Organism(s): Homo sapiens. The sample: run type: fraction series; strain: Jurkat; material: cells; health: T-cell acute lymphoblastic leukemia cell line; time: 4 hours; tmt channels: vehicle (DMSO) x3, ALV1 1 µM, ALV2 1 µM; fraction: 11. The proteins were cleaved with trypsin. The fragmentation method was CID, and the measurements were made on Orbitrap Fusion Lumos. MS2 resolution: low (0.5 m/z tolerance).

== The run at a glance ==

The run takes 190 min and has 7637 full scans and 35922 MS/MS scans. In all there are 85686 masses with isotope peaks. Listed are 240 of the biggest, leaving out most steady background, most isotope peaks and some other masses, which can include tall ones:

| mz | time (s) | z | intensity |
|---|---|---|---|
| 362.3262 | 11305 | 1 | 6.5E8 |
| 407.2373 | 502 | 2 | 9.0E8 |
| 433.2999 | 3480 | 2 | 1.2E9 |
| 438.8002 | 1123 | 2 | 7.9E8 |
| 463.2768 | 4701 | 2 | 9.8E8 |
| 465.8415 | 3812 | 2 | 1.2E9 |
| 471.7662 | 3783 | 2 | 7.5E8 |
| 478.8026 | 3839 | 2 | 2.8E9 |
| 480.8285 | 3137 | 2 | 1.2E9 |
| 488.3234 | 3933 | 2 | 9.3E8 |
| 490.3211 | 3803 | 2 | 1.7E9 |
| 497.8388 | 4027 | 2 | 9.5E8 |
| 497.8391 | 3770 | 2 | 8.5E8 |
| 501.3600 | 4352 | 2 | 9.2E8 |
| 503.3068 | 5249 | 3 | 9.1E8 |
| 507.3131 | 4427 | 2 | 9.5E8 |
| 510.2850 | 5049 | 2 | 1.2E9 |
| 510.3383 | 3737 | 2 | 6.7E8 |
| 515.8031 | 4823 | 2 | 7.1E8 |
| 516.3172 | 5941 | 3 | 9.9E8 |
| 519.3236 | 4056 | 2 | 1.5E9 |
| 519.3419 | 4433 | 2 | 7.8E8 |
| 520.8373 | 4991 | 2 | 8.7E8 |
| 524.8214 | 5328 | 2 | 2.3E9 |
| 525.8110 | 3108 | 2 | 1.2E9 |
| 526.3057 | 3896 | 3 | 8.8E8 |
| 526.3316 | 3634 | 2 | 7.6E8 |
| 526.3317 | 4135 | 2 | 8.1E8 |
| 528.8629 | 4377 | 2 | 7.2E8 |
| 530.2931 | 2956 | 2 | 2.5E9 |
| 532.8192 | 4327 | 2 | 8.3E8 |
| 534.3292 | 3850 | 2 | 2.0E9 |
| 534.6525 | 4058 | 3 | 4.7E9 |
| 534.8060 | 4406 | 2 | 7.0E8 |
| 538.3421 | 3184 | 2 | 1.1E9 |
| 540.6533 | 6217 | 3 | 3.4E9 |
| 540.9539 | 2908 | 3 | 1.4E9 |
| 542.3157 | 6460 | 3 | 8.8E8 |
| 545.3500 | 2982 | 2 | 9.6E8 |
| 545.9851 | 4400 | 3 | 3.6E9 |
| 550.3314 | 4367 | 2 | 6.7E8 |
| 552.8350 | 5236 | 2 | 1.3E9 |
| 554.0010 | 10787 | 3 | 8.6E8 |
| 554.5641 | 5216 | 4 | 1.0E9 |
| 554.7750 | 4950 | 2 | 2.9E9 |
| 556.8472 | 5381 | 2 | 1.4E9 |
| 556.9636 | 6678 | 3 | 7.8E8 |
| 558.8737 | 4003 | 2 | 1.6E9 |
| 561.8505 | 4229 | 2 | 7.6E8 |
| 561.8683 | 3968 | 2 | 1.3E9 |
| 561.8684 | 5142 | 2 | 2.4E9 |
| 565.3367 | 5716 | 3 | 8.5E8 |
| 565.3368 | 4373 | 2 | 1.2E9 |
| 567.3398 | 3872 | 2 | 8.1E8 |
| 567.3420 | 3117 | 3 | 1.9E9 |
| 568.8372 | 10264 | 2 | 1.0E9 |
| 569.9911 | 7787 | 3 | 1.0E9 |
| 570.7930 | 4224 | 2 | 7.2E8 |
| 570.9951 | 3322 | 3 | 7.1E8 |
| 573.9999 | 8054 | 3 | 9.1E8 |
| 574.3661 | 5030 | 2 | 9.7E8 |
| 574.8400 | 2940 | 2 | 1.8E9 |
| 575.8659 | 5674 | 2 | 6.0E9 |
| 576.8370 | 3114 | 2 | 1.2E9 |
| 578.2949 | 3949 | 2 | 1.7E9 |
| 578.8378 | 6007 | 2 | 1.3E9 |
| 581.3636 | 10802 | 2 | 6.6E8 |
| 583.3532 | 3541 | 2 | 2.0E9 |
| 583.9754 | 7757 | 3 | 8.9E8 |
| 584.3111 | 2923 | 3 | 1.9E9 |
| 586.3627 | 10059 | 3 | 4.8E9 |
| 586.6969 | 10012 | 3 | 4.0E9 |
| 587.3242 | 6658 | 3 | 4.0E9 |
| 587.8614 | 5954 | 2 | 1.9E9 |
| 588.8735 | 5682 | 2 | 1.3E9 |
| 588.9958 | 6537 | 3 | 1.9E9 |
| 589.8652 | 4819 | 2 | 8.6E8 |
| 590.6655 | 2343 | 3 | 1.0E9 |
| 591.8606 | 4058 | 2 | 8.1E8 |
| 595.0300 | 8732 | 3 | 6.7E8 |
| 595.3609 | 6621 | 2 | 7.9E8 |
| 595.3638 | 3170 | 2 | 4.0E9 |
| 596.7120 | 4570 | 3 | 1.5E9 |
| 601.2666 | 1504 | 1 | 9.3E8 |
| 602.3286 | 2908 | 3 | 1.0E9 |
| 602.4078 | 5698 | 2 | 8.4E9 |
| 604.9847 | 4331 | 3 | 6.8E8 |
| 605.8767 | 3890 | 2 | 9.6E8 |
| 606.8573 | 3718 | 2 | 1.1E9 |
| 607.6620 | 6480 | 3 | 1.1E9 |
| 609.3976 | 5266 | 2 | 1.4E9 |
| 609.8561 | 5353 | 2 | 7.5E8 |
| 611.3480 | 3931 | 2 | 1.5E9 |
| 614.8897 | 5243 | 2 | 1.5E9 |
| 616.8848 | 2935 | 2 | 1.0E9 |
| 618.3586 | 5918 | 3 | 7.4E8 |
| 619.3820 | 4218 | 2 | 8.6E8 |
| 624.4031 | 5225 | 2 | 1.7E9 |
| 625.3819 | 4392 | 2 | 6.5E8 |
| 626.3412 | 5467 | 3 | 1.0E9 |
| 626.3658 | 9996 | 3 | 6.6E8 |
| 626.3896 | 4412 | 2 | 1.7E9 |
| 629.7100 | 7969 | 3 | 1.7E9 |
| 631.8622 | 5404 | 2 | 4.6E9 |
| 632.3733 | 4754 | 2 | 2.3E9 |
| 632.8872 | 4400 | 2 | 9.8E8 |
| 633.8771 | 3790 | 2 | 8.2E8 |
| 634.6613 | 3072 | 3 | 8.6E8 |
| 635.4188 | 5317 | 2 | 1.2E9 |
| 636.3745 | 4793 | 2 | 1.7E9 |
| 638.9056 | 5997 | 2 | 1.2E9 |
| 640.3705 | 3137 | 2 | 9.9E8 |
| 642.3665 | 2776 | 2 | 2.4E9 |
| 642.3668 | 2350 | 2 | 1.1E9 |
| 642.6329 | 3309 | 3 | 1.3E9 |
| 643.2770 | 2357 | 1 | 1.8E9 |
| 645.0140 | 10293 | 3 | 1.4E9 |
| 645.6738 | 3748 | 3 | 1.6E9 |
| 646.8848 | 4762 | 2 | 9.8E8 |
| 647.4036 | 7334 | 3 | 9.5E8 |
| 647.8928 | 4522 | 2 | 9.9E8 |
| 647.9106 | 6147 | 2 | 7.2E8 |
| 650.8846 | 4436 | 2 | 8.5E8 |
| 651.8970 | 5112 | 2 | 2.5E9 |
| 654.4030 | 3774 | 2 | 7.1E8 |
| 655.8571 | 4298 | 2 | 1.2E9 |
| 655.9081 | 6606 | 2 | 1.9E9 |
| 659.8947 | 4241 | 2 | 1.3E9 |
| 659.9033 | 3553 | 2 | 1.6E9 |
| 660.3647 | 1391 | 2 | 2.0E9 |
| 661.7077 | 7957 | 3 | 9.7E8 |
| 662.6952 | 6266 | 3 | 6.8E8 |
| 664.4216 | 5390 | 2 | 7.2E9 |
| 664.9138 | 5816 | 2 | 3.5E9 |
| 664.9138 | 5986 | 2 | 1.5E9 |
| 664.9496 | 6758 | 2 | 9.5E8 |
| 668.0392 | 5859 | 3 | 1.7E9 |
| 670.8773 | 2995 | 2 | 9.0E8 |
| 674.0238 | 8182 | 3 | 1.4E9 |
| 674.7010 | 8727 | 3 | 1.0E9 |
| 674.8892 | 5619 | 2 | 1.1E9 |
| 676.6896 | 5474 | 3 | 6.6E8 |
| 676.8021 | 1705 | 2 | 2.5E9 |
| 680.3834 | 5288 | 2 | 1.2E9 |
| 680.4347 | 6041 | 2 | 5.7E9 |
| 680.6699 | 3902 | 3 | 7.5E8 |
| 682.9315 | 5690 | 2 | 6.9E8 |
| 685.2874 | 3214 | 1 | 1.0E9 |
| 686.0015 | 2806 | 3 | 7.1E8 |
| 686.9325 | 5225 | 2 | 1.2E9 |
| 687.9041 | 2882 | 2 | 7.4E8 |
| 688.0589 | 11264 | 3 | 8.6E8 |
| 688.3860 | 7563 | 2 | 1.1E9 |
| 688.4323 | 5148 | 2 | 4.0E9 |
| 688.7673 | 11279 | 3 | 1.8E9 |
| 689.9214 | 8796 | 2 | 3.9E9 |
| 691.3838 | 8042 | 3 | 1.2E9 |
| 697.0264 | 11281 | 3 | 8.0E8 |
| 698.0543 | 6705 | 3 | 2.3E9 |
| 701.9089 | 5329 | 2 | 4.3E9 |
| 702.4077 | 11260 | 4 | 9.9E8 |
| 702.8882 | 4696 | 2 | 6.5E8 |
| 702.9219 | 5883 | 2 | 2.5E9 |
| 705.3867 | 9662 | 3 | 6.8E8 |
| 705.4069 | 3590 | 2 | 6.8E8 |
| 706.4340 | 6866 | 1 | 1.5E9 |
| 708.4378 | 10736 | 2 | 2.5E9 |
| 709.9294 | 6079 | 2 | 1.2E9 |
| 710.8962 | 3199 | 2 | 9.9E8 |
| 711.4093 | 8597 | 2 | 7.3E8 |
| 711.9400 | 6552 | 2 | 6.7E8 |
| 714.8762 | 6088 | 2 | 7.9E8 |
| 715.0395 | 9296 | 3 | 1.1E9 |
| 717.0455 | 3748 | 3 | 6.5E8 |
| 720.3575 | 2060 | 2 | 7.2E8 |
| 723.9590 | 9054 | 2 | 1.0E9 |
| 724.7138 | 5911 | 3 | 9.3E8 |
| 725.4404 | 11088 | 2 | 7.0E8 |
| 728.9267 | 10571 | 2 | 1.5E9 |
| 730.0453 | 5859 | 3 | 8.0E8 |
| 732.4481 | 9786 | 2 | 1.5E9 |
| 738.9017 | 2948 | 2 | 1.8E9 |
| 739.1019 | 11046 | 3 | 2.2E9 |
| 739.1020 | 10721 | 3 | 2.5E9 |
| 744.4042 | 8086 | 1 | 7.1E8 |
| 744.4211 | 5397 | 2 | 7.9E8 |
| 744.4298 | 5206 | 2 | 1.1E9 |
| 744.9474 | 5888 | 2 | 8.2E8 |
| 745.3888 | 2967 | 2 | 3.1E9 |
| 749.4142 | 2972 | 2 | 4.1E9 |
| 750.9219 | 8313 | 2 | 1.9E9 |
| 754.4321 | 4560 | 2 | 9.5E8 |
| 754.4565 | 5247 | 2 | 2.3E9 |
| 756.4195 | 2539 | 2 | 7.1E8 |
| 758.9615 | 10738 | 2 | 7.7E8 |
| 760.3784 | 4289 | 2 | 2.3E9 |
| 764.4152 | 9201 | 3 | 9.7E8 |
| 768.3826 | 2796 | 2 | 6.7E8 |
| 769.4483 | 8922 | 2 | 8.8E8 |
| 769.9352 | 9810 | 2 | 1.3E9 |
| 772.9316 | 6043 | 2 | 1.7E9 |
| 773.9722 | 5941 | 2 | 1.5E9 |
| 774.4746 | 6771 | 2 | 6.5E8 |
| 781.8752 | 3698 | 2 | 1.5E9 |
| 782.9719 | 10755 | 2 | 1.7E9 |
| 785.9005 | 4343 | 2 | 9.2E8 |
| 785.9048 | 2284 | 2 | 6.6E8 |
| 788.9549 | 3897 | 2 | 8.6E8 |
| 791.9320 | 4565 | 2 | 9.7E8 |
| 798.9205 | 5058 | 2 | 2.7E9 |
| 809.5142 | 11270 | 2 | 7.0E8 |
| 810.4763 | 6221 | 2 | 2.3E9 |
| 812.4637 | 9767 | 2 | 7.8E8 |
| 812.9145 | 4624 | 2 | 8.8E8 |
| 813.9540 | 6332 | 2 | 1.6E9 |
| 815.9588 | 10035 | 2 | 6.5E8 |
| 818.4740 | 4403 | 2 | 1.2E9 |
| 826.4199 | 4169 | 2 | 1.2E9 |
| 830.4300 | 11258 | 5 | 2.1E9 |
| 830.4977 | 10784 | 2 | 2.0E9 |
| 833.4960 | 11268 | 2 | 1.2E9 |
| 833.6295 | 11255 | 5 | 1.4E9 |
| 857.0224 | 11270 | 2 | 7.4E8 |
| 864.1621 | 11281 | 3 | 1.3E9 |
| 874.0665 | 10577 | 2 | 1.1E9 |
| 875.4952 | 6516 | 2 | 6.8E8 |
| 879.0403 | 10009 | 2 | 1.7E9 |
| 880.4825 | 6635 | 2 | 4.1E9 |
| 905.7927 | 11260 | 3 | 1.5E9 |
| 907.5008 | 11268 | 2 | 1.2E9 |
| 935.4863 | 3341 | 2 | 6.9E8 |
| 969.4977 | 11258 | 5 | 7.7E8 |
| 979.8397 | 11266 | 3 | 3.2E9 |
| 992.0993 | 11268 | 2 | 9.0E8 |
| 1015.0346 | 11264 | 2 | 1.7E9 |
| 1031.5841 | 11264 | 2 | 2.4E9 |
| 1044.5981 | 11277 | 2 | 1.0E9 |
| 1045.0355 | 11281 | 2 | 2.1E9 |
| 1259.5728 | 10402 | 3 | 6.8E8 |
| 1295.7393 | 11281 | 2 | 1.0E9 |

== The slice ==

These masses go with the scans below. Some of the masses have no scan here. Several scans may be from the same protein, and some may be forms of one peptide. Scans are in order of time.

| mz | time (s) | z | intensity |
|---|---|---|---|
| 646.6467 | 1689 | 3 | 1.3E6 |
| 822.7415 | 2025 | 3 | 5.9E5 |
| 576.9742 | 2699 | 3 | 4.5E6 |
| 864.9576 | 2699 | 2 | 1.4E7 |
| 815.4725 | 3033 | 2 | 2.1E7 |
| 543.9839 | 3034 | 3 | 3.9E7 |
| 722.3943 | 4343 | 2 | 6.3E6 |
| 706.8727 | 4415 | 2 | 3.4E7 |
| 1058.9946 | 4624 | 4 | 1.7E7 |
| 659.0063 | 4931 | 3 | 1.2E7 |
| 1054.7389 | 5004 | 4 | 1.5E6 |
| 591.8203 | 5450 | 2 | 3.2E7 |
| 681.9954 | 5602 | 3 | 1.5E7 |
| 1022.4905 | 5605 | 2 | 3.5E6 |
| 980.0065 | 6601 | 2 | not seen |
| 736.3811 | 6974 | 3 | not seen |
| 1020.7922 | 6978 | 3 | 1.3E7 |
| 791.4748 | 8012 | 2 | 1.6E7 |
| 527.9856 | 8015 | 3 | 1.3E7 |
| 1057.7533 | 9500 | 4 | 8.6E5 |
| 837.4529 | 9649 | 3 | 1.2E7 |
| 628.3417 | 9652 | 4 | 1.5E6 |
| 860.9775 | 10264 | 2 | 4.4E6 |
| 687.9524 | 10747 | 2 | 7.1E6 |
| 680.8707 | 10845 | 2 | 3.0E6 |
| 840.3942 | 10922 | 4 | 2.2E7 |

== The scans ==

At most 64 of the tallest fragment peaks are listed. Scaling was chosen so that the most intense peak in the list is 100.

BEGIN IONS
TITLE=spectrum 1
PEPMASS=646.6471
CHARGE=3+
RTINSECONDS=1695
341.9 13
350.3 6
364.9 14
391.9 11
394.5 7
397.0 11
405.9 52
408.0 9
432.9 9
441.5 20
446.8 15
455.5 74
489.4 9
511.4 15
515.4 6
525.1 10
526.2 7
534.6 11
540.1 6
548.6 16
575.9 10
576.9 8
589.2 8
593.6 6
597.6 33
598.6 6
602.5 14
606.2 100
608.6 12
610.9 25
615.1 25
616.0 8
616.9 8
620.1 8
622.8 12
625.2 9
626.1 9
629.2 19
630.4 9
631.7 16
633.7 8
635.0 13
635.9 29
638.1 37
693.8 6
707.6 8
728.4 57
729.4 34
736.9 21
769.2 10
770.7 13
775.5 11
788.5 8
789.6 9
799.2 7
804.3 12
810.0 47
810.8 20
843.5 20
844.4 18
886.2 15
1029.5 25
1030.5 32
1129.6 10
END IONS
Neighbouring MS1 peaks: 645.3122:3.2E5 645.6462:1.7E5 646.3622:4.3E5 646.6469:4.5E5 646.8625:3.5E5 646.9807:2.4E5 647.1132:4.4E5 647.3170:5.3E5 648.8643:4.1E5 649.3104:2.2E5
Peak annotations:
y6: 728.4
y6++: 364.9
y7: 843.5
y8: 1029.5
y8++: 515.4
y10++: 629.2
b3: 511.4
b4: 625.2
b5++: 341.9
b6++: 405.9
b7++: 455.5
b8++: 548.6
b9++: 606.2
b12-H2O++: 789.6
y6 iso1: 729.4
Shortlist: {"(tmt)-GSHNGQVWDPQC(cam)APR": "99%"}
Protein: Lysine-specific demethylase 2A (KDM2A, Q9Y2K7)

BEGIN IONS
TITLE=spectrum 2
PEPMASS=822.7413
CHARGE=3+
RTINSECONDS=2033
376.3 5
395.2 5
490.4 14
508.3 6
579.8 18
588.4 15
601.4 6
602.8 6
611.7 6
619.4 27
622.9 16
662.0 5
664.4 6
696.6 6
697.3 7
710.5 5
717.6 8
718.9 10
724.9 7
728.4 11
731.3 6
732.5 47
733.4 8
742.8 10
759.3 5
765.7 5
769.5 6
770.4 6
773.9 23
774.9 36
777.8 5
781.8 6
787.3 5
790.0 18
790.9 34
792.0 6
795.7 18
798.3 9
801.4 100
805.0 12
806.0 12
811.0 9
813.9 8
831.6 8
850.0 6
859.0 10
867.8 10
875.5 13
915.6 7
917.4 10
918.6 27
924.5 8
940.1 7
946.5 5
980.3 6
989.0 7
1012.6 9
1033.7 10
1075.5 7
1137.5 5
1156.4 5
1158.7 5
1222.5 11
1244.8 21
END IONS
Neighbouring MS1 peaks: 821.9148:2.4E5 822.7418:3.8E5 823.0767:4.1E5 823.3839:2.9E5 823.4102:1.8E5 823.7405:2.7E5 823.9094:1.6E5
Peak annotations:
y1: 376.3
y2: 490.4
y3: 619.4
y4: 732.5
y5: 831.6
y6: 918.6
y7: 1033.7
y9: 1244.8
y9++: 622.9
y10++: 696.6
b6: 946.5
b7: 1075.5
b8: 1222.5
b8++: 611.7
b10++: 717.6
b11++: 774.9
b14++: 924.5
b15++: 989.0
y3-H2O: 601.4
b8-H2O++: 602.8
b13-H2O++: 859.0
y4 iso1: 733.4
Shortlist: {"ENDK(tmt)TEEM(ox)PNDSVLENK(tmt)": "99%"}
Protein: Nuclear autoantigenic sperm protein (NASP, P49321)

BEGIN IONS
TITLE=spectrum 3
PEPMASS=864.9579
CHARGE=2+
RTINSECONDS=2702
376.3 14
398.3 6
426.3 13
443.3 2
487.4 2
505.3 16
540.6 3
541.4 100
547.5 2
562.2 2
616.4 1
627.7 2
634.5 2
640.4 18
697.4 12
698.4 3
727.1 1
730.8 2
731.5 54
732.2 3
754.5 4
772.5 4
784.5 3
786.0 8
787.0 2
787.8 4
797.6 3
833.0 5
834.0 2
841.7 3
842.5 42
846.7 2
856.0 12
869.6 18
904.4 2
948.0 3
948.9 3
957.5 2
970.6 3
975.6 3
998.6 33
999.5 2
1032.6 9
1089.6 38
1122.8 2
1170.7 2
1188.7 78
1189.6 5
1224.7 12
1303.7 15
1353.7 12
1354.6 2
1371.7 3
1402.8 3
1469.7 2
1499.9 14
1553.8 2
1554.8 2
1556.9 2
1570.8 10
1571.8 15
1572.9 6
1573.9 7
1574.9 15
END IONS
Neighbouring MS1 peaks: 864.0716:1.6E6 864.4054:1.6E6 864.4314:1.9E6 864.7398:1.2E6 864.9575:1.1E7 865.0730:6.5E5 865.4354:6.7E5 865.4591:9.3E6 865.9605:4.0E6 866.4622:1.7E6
Peak annotations:
y1: 376.3
y2: 505.3
y3: 634.5
y4: 731.5
y6: 975.6
y7: 1032.6
y8: 1089.6
y9: 1188.7
y10: 1303.7
y11: 1402.8
b2: 426.3
b3: 541.4
b4: 640.4
b5: 697.4
b6: 754.5
b7: 869.6
b8: 998.6
b10: 1224.7
b11: 1353.7
y2-H2O: 487.4
y3-H2O: 616.4
y5-H2O: 842.5
y9-H2O: 1170.7
a2: 398.3
a8: 970.6
parent-H2O++: 856.0
b5 iso1: 698.4
b8 iso1: 999.5
y9 iso1: 1189.6
b11 iso1: 1354.6
Shortlist: {"(tmt)-PVDVGGDEPEEK(tmt)": "99%"}
Protein: Nuclear autoantigenic sperm protein (NASP, P49321)

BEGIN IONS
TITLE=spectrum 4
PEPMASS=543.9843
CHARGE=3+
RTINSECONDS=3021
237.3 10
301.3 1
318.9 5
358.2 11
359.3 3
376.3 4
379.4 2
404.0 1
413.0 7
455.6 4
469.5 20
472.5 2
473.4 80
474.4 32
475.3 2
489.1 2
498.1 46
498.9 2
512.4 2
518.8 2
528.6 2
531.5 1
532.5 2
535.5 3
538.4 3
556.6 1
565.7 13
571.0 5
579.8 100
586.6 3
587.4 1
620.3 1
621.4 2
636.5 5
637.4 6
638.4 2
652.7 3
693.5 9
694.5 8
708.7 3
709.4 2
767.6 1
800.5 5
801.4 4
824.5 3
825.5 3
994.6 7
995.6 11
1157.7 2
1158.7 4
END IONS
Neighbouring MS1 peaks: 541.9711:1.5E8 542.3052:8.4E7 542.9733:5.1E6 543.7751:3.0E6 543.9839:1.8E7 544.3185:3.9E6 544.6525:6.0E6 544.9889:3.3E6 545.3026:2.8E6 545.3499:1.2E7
Peak annotations:
y1: 376.3
y2: 473.4
y2++: 237.3
y3: 636.5
y3++: 318.9
y4: 693.5
b1: 358.2
b5: 767.6
b6: 824.5
b6++: 413.0
b7++: 469.5
b8: 994.6
b8++: 498.1
b9: 1157.7
b9++: 579.8
y9-NH3: 1158.7
y2 iso1: 474.4
Shortlist: {"(tmt)-QPPSQGLGYPK(tmt)": "99%"}
Protein: Protein PRRC2A (PRRC2A, P48634)

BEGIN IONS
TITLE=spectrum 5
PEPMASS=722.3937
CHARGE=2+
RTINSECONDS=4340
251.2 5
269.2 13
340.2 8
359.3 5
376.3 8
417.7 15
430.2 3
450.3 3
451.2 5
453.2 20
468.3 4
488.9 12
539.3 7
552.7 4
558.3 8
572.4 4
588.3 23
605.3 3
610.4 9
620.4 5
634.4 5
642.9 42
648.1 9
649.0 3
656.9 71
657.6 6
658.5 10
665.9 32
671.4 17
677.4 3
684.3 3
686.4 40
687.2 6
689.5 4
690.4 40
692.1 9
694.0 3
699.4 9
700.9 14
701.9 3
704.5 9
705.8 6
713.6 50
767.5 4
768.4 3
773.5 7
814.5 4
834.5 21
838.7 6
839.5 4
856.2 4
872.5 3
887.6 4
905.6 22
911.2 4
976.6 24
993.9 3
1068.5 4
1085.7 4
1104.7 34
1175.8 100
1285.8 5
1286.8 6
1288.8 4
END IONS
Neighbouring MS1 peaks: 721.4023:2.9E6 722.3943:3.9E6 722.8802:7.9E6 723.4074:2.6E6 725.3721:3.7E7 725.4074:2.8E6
Peak annotations:
y2: 269.2
y3: 340.2
y4: 468.3
y5: 539.3
y6: 610.4
y7: 773.5
y10: 1085.7
b1: 359.3
b2: 430.2
b3: 558.3
b4: 671.4
b5: 834.5
b6: 905.6
b7: 976.6
b8: 1104.7
b9: 1175.8
b10++: 656.9
y2-H2O: 251.2
y4-H2O: 450.3
y4-NH3: 451.2
y10-NH3: 1068.5
b6-H2O: 887.6
parent-H2O++: 713.6
Shortlist: {"(tmt)-EAQLYAAQAHL": "99%"}
Protein: Nuclear autoantigenic sperm protein (NASP, P49321)

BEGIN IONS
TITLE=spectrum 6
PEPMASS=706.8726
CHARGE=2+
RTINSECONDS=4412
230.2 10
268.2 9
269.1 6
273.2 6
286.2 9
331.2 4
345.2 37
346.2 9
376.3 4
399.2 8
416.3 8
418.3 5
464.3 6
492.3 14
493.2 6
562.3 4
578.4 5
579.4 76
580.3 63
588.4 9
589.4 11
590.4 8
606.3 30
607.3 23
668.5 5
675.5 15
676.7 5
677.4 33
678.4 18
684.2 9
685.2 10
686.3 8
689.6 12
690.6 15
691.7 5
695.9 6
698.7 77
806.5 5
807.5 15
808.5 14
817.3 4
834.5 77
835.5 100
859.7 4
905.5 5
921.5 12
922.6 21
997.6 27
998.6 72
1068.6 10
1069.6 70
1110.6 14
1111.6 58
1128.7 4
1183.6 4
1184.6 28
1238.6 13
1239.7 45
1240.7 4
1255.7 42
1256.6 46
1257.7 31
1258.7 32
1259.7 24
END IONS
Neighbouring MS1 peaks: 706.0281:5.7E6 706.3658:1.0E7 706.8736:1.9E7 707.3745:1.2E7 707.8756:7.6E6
Peak annotations:
y3: 416.3
y4: 579.4
y6: 807.5
y7: 921.5
y8: 1068.6
b1: 345.2
b2: 492.3
b3: 606.3
b5: 834.5
b6: 997.6
b7: 1110.6
b8: 1238.6
y2-NH3: 286.2
y4-NH3: 562.3
b3-H2O: 588.4
b3-NH3: 589.4
a2: 464.3
a3: 578.4
a5: 806.5
b2 iso1: 493.2
Shortlist: {"(tmt)-DFNVEYIQR": "99%"}
Protein: Lysine-specific demethylase 2A (KDM2A, Q9Y2K7)

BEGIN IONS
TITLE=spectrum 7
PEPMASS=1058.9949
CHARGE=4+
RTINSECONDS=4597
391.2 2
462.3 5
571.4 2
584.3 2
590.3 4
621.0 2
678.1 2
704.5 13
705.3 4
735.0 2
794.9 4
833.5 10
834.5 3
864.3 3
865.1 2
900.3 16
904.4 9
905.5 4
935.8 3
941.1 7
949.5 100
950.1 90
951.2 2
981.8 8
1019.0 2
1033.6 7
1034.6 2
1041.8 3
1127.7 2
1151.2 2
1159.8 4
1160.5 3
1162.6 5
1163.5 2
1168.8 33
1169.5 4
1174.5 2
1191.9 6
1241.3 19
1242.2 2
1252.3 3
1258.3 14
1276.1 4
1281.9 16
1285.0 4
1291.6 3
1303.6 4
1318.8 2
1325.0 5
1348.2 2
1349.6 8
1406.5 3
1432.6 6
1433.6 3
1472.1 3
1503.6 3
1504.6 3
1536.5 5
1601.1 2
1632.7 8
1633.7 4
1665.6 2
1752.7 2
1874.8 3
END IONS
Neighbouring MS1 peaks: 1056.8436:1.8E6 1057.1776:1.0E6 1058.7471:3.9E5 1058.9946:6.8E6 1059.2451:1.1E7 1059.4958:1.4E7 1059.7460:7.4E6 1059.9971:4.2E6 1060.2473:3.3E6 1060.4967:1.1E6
Peak annotations:
y3: 391.2
y4: 462.3
y5: 590.3
y6: 704.5
y7: 833.5
y8: 904.4
y9: 1033.6
y10: 1162.6
y11: 1291.6
y21++: 1168.8
b7++: 621.0
b8++: 678.1
b14++: 900.3
b15++: 949.5
b17++: 1041.8
b20++: 1191.9
b21++: 1241.3
b22++: 1285.0
b23++: 1349.6
b24++: 1406.5
b25++: 1472.1
b27++: 1601.1
y6 iso1: 705.3
y7 iso1: 834.5
y8 iso1: 905.5
y9 iso1: 1034.6
y10 iso1: 1163.5
Shortlist: {"(tmt)-AK(tmt)QEPEVNGGSGDAVPSGNEVSENMEEEAENQAESR": "99%"}
Protein: Nuclear autoantigenic sperm protein (NASP, P49321)

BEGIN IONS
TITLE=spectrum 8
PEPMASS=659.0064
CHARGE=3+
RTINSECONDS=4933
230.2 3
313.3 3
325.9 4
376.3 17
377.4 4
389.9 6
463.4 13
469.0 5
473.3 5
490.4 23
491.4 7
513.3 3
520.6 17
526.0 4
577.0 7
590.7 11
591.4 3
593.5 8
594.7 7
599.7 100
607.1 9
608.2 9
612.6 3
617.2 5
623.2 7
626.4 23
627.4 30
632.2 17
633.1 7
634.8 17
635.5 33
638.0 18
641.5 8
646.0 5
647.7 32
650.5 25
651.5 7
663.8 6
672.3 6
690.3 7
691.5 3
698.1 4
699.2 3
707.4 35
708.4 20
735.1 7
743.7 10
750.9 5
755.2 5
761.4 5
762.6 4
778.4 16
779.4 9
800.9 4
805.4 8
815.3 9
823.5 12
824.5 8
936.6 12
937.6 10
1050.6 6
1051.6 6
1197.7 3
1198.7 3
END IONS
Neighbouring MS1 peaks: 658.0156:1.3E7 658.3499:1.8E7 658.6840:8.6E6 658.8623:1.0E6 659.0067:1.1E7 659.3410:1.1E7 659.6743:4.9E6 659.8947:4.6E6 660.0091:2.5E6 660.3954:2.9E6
Peak annotations:
y1: 376.3
y2: 490.4
y3: 650.5
y3++: 325.9
y4: 707.4
y5: 778.4
y5++: 389.9
y6++: 463.4
y7++: 520.6
y8++: 577.0
y9++: 641.5
b3: 593.5
b5: 823.5
b6: 936.6
b6++: 469.0
b7: 1050.6
b7++: 526.0
b8: 1197.7
b8++: 599.7
b9++: 634.8
b11++: 743.7
y2-NH3: 473.3
y5-NH3: 761.4
y1 iso1: 377.4
y2 iso1: 491.4
y3 iso1: 651.5
y4 iso1: 708.4
y5 iso1: 779.4
b5 iso1: 824.5
Shortlist: {"(tmt)-YSLTELNM(ox)AGC(cam)NK(tmt)": "99%"}
Protein: Lysine-specific demethylase 2A (KDM2A, Q9Y2K7)

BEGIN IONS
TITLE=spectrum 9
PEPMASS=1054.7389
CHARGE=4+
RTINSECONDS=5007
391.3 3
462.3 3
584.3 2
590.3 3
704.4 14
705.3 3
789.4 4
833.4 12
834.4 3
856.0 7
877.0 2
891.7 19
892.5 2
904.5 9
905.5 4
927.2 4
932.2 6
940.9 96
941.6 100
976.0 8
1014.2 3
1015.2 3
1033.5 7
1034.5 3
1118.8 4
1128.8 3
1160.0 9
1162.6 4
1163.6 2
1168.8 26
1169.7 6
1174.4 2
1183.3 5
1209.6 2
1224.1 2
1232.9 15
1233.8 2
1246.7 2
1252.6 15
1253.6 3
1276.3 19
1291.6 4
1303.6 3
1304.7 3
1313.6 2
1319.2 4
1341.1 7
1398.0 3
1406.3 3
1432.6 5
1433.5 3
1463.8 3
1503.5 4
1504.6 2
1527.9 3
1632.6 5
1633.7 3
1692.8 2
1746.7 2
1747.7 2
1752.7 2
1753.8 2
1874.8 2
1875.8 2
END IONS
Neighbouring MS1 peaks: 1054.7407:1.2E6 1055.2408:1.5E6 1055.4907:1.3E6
Against scan 7, this peptide measures about 17.02 Da lighter. The peaks in common include that scan's y5, y6, y7, y8, y9, y10, y11 and y21++. Moved by the same mass, divided by the ion's charge: scan 7's b14++ to 891.7, b15++ to 940.9, b20++ to 1183.3, b21++ to 1232.9, b22++ to 1276.3.
Peak annotations:
y3: 391.3
y4: 462.3
y5: 590.3
y6: 704.4
y7: 833.4
y8: 904.5
y9: 1033.5
y10: 1162.6
y11: 1291.6
y15: 1752.7
y21++: 1168.8
b13++: 856.0
b14++: 891.7
b15++: 940.9
b19++: 1118.8
b20++: 1183.3
b21++: 1232.9
b22++: 1276.3
b26++: 1527.9
y6 iso1: 705.3
y7 iso1: 834.4
y8 iso1: 905.5
y9 iso1: 1034.5
y10 iso1: 1163.6
y15 iso1: 1753.8
Shortlist: {"(tmt)-AK(tmt)QEPEVN(-nh3)GGSGDAVPSGNEVSENMEEEAENQAESR": "60%"}
Protein: Nuclear autoantigenic sperm protein (NASP, P49321), if the peptide is right

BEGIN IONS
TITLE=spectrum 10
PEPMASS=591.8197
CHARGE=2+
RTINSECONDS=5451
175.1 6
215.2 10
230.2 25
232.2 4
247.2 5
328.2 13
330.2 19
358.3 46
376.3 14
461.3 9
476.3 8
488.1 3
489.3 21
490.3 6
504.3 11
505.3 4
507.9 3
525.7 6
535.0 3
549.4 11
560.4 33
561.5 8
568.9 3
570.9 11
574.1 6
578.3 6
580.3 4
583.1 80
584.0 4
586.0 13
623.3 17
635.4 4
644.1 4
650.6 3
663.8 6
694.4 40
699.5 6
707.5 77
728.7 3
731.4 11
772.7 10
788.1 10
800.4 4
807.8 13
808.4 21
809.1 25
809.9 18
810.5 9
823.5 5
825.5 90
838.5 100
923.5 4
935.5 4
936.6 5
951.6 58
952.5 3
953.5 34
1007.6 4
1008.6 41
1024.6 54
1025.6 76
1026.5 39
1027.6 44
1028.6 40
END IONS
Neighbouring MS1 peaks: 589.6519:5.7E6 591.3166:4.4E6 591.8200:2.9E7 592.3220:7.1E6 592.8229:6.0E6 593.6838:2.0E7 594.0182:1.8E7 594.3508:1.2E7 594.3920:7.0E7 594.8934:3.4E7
Peak annotations:
y1: 175.1
y2: 232.2
y4: 476.3
y5: 623.3
y6: 694.4
y7: 825.5
b1: 358.3
b2: 489.3
b3: 560.4
b4: 707.5
b5: 838.5
b6: 951.6
b7: 1008.6
y2-NH3: 215.2
y3-NH3: 328.2
y7-NH3: 808.4
a1: 330.2
a2: 461.3
parent-H2O++: 583.1
b2 iso1: 490.3
b3 iso1: 561.5
b6 iso1: 952.5
Shortlist: {"(tmt)-QMAFMLGR": "99%"}
Protein: 26S proteasome non-ATPase regulatory subunit 2 (PSMD2, Q13200)

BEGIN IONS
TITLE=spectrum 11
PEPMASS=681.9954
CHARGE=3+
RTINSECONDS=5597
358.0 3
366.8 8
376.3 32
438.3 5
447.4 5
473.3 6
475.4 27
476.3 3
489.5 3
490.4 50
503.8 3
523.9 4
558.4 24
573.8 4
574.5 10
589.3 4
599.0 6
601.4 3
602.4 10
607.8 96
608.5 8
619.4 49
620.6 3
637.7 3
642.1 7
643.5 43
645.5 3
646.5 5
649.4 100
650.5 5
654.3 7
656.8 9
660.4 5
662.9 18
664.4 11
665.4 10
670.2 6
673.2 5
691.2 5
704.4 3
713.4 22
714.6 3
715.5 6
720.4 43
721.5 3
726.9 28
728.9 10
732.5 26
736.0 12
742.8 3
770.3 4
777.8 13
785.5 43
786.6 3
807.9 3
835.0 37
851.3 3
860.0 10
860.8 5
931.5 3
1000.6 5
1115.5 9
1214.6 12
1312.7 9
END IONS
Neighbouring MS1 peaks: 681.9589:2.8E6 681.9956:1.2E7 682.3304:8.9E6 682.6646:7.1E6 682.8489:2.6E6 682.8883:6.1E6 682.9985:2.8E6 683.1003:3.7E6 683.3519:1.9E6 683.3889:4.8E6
Against scan 2, this peptide measures about 422.24 Da lighter. Recurring here: that scan's y1, y2, y3 and y4. Shifted by that mass, divided by the ion's charge: that scan's b14++ to 713.4 (b10++ here), b15++ to 777.8 (b11++ here).
Peak annotations:
y1: 376.3
y2: 490.4
y3: 619.4
y4: 732.5
y4++: 366.8
y9++: 662.9
b3: 589.3
b4: 720.4
b6: 931.5
b7++: 523.9
b9: 1312.7
b9++: 656.8
b10++: 713.4
b11++: 777.8
b12++: 835.0
y2-NH3: 473.3
y3-H2O: 601.4
y3-NH3: 602.4
y4-NH3: 715.5
b8-H3PO4: 1115.5
b8-H3PO4++: 558.4
b9-H3PO4: 1214.6
b10-H3PO4++: 664.4
b10-H2O++: 704.4
parent-H3PO4+++: 649.4
y3 iso1: 620.6
b4 iso1: 721.5
Shortlist: {"(tmt)-TEEMPNDS(ph)VLENK(tmt)": "98%"}
Protein: Nuclear autoantigenic sperm protein (NASP, P49321)

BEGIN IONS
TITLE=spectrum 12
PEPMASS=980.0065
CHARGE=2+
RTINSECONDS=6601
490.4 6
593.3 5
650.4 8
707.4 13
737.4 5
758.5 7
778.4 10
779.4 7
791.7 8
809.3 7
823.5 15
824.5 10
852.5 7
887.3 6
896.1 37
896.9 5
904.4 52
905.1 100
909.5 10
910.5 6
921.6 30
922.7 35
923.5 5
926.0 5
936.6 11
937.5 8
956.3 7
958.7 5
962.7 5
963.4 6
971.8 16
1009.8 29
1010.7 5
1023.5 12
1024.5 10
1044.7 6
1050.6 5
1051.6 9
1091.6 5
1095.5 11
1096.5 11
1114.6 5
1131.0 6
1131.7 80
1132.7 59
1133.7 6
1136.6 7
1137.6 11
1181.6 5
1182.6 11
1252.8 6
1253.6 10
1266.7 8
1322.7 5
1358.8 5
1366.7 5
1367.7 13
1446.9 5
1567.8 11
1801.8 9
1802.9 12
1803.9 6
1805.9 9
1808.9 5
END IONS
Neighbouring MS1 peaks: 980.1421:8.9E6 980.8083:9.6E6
Compared with scan 8, this peptide measures about 16.00 Da lighter. The peaks in common include that scan's b3, b5, b6, b7, y2, y3, y4 and y5. Moved by the same mass: scan 8's b8 to 1181.6.
Peak annotations:
y2: 490.4
y3: 650.4
y4: 707.4
y5: 778.4
y6: 909.5
y7: 1023.5
y8: 1136.6
y10: 1366.7
b3: 593.3
b5: 823.5
b6: 936.6
b7: 1050.6
b8: 1181.6
b9: 1252.8
parent-NH3++: 971.8
y6 iso1: 910.5
b6 iso1: 937.5
y7 iso1: 1024.5
Shortlist: {"(tmt)-YSLTELNMAGC(cam)NK(tmt)": "90%"}
Protein: Lysine-specific demethylase 2A (KDM2A, Q9Y2K7)

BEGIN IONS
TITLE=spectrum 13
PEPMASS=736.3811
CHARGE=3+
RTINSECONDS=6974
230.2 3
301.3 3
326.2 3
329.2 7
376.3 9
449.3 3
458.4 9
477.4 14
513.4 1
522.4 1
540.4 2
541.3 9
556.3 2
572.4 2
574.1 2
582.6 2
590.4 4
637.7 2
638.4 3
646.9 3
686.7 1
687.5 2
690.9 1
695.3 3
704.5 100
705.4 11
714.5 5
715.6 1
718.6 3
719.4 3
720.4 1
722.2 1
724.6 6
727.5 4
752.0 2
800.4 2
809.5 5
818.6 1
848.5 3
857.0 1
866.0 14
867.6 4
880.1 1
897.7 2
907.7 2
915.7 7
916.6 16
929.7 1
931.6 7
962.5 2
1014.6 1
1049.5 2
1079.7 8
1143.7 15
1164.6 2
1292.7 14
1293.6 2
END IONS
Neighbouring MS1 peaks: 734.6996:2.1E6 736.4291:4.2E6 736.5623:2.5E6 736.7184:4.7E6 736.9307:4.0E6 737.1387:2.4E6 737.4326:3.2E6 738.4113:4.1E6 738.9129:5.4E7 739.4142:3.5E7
Peak annotations:
y1: 376.3
y2: 477.4
y3: 590.4
y4: 705.4
y6: 915.7
y6++: 458.4
b2: 556.3
b3: 719.4
b4: 848.5
b5: 962.5
b6: 1049.5
b7: 1164.6
b8: 1292.7
b8++: 646.9
b9++: 695.3
b10++: 752.0
b11++: 809.5
b12++: 866.0
b13++: 916.6
y3-H2O: 572.4
b3 iso1: 720.4
b8 iso1: 1293.6
Shortlist: {"(tmt)-YYYENSDQPIDLTK(tmt)": "99%"}
Protein: Teashirt homolog 1 (TSHZ1, Q6ZSZ6)

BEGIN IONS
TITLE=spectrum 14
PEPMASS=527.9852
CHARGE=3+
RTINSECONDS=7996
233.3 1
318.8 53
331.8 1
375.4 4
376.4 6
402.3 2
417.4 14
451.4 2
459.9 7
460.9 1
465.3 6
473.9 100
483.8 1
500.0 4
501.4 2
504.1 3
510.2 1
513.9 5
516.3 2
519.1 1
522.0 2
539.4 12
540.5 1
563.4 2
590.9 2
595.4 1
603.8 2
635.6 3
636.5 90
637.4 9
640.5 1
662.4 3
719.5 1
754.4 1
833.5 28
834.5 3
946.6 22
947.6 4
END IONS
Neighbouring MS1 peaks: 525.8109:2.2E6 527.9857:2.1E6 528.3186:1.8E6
Peak annotations:
y1: 376.4
y2: 539.4
y3: 636.5
y3++: 318.8
y4++: 375.4
b4: 662.4
b5: 719.5
b6: 833.5
b6++: 417.4
b7: 946.6
b7++: 473.9
y7-H2O++: 501.4
y2 iso1: 540.5
y3 iso1: 637.4
b6 iso1: 834.5
b7 iso1: 947.6
Shortlist: {"(tmt)-SVFVGNLPYK(tmt)": "99%"}
Protein: RNA-binding protein 34 (RBM34, P42696)

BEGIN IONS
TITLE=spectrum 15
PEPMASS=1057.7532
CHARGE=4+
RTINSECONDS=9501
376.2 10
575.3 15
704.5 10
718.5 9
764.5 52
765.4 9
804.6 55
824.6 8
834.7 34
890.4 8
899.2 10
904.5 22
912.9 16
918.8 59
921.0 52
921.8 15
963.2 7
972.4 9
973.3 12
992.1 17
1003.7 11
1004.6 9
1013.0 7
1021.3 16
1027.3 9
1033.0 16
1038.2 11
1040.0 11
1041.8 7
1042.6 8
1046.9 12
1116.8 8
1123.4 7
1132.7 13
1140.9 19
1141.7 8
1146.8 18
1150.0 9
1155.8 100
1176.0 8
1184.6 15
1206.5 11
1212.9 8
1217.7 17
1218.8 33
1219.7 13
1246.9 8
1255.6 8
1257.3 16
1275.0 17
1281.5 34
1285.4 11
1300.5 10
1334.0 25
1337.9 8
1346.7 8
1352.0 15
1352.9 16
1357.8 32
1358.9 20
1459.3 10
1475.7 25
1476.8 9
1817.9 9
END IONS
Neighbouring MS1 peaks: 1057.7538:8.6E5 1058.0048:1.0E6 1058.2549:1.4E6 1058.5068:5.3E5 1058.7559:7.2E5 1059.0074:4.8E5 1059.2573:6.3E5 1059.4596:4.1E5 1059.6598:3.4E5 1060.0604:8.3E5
Peak annotations:
y1: 376.2
y5: 764.5
y7: 1042.6
y12++: 834.7
y13++: 899.2
y15++: 1041.8
y16+++: 718.5
y18++: 1206.5
y18+++: 804.6
y21+++: 918.8
y24+++: 1033.0
y27+++: 1146.8
y28+++: 1176.0
y29+++: 1218.8
y30+++: 1257.3
b3: 575.3
b4: 704.5
b6: 904.5
b7: 1003.7
b9: 1246.9
b11: 1475.7
b14: 1817.9
b20++: 1281.5
b21++: 1337.9
b27+++: 1155.8
y8-H2O: 1123.4
b8 or y17-H2O++: 1132.7
y5 iso1: 765.4
b7 iso1: 1004.6
b11 iso1: 1476.8
Shortlist: {"(tmt)-TEDESLVENNDNIDEEAREELREQVYDAMGEK(tmt)": "99%"}
Protein: Nuclear autoantigenic sperm protein (NASP, P49321)

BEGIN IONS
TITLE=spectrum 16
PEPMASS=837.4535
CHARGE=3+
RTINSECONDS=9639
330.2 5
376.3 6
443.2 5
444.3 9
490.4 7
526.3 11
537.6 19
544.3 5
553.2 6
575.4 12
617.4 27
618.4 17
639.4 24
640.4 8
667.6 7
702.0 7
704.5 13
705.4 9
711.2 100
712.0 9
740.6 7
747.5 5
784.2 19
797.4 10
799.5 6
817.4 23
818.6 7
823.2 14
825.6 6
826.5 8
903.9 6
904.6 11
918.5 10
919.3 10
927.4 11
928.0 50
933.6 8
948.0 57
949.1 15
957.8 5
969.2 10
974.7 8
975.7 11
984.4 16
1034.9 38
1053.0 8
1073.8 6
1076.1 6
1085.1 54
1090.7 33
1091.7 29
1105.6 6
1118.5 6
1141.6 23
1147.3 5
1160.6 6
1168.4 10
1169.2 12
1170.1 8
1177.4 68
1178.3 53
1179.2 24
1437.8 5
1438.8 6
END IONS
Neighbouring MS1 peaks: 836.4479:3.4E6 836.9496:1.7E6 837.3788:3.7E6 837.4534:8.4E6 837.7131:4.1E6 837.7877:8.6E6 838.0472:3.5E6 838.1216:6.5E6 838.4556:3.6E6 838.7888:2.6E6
Peak annotations:
y5: 617.4
y6: 974.7
y7: 1073.8
y7++: 537.6
y9++: 667.6
y10++: 711.2
b2: 444.3
b3: 575.4
b4: 704.5
b6: 918.5
b7: 975.7
b8: 1090.7
b11: 1437.8
b13++: 948.0
y10-H2O++: 702.0
b5-H2O: 799.5
b8 iso1: 1091.7
Shortlist: {"(tmt)-LTMELTGDSMEVK(tmt)PIMTR": "99%"}
Protein: Sin3 histone deacetylase corepressor complex component SDS3 (SUDS3, Q9H7L9)

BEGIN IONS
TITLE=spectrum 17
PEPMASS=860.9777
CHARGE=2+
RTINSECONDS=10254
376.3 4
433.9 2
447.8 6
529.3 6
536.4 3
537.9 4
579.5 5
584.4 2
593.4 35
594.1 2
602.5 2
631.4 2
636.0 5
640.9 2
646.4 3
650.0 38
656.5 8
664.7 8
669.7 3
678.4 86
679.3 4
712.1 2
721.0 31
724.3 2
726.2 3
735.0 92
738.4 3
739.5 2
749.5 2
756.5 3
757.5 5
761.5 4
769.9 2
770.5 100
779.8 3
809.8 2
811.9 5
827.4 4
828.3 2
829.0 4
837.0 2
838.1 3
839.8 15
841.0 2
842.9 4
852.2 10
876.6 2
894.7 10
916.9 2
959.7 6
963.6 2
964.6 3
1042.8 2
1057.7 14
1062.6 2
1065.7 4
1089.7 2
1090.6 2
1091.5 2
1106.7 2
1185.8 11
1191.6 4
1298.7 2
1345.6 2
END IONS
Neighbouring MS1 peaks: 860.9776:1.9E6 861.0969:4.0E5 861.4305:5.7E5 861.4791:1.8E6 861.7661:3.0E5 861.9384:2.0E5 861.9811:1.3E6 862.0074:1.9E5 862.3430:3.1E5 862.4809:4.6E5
Peak annotations:
y5: 536.4
y6: 664.7
y7: 827.4
y8: 964.6
y9: 1065.7
b4: 656.5
b5: 757.5
b6: 894.7
b7: 1057.7
b8: 1185.8
b8++: 593.4
b9: 1298.7
b9++: 650.0
b10++: 678.4
b11++: 735.0
b12++: 770.5
y6-H2O: 646.4
b6-H2O: 876.6
parent-H2O++: 852.2
y7 iso1: 828.3
Shortlist: {"(tmt)-LLAETHYQLGLAY": "99%"}
Protein: Nuclear autoantigenic sperm protein (NASP, P49321)

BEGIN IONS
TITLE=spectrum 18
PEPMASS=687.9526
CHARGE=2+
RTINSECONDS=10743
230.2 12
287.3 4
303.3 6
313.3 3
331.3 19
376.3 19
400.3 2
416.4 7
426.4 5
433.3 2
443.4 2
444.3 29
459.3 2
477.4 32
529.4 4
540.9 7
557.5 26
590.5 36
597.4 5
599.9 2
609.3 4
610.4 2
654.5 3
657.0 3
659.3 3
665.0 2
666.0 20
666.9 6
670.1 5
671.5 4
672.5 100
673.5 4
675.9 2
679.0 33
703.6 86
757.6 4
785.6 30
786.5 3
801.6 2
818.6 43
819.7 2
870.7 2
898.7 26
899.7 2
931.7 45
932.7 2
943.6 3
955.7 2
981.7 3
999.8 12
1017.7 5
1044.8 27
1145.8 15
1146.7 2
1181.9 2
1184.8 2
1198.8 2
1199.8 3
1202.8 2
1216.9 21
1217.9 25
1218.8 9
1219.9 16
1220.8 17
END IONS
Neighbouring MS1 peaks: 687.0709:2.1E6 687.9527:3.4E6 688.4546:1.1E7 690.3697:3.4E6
Peak annotations:
y1: 376.3
y2: 477.4
y3: 590.5
y4: 703.6
y5: 818.6
y6: 931.7
y7: 1044.8
b1: 331.3
b2: 444.3
b3: 557.5
b4: 672.5
b5: 785.6
b6: 898.7
b7: 999.8
y5-NH3: 801.6
b2-H2O: 426.4
b4-H2O: 654.5
b7-H2O: 981.7
a1: 303.3
a2: 416.4
a3: 529.4
a5: 757.6
parent-H2O++: 679.0
b4 iso1: 673.5
b5 iso1: 786.5
y5 iso1: 819.7
b6 iso1: 899.7
y6 iso1: 932.7
Shortlist: {"(tmt)-TIIDILTK(tmt)": "99%"}
Protein: Annexin A1 (ANXA1, P04083)

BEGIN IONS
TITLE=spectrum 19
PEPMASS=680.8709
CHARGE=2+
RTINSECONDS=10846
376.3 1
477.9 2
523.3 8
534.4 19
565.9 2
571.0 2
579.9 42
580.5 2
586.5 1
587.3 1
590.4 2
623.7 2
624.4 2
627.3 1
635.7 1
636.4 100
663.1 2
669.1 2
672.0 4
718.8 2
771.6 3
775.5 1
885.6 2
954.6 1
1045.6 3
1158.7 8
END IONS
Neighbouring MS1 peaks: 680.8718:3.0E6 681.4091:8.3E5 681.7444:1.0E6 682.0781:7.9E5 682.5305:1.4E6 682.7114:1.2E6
Peak annotations:
b5: 771.6
b6: 885.6
b7: 1045.6
b8: 1158.7
parent-H2O++: 672.0
Shortlist: {"(tmt)-IAEEVNC(cam)LLA": "90%"}
Protein: Nipped-B-like protein (NIPBL, Q6KC79)

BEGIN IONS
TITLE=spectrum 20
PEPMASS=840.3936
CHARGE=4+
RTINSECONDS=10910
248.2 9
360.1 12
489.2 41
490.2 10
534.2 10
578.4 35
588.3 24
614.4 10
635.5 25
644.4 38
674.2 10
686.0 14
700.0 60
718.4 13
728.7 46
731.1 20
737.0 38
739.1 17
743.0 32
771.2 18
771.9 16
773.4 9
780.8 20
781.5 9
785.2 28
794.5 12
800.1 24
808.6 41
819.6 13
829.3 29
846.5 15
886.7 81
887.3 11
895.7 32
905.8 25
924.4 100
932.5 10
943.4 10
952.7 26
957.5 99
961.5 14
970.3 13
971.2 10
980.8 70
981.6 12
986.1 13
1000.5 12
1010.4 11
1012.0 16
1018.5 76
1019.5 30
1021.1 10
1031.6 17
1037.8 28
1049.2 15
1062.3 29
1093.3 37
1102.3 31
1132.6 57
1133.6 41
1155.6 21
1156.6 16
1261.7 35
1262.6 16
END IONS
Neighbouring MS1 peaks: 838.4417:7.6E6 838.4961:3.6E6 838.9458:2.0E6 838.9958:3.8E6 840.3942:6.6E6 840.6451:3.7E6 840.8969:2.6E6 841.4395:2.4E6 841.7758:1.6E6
Peak annotations: none
Shortlist: no confident match

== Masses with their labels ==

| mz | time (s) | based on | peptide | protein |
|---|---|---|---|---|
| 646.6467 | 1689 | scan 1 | (tmt)-GSHNGQVWDPQC(cam)APR | KDM2A |
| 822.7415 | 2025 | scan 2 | ENDK(tmt)TEEM(ox)PNDSVLENK(tmt) | NASP |
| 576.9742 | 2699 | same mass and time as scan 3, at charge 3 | (tmt)-PVDVGGDEPEEK(tmt) | NASP |
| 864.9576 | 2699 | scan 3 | (tmt)-PVDVGGDEPEEK(tmt) | NASP |
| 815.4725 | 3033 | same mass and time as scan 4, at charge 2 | (tmt)-QPPSQGLGYPK(tmt) | PRRC2A |
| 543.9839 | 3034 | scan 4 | (tmt)-QPPSQGLGYPK(tmt) | PRRC2A |
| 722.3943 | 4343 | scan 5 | (tmt)-EAQLYAAQAHL | NASP |
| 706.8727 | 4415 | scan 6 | (tmt)-DFNVEYIQR | KDM2A |
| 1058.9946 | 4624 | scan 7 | (tmt)-AK(tmt)QEPEVNGGSGDAVPSGNEVSENMEEEAENQAESR | NASP |
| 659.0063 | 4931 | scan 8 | (tmt)-YSLTELNM(ox)AGC(cam)NK(tmt) | KDM2A |
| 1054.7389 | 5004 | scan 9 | (tmt)-AK(tmt)QEPEVN(-nh3)GGSGDAVPSGNEVSENMEEEAENQAESR (uncertain) | NASP, if the peptide is right |
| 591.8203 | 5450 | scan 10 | (tmt)-QMAFMLGR | PSMD2 |
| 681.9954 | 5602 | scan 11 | (tmt)-TEEMPNDS(ph)VLENK(tmt) | NASP |
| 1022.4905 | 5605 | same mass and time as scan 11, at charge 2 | (tmt)-TEEMPNDS(ph)VLENK(tmt) | NASP |
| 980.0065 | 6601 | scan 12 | (tmt)-YSLTELNMAGC(cam)NK(tmt) | KDM2A |
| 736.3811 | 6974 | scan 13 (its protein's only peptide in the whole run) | (tmt)-YYYENSDQPIDLTK(tmt) | TSHZ1 (rests on one peptide) |
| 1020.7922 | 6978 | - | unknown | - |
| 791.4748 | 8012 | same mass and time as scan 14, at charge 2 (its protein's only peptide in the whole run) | (tmt)-SVFVGNLPYK(tmt) | RBM34 (rests on one peptide) |
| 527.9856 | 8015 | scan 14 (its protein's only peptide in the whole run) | (tmt)-SVFVGNLPYK(tmt) | RBM34 (rests on one peptide) |
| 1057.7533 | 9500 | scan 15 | (tmt)-TEDESLVENNDNIDEEAREELREQVYDAMGEK(tmt) | NASP |
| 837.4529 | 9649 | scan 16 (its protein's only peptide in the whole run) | (tmt)-LTMELTGDSMEVK(tmt)PIMTR | SUDS3 (rests on one peptide) |
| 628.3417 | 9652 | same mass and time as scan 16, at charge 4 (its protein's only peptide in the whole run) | (tmt)-LTMELTGDSMEVK(tmt)PIMTR | SUDS3 (rests on one peptide) |
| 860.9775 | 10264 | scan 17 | (tmt)-LLAETHYQLGLAY | NASP |
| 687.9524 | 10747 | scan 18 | (tmt)-TIIDILTK(tmt) | ANXA1 |
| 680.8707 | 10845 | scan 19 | (tmt)-IAEEVNC(cam)LLA | NIPBL |
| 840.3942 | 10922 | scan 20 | unknown | - |

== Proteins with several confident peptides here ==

- Scans 1, 6, 8 and 12: 3 peptides of Lysine-specific demethylase 2A (KDM2A, Q9Y2K7). These scans cover residues 61-69, 432-446 and 1094-1106 of its 1162 residues.
- Scans 2, 3, 5, 7, 11, 15 and 17: 7 peptides of Nuclear autoantigenic sperm protein (NASP, P49321). These scans cover residues 123-154, 306-317, 486-502, 536-546, 582-594 and 735-770 of its 788 residues. Scan 9 may belong here too.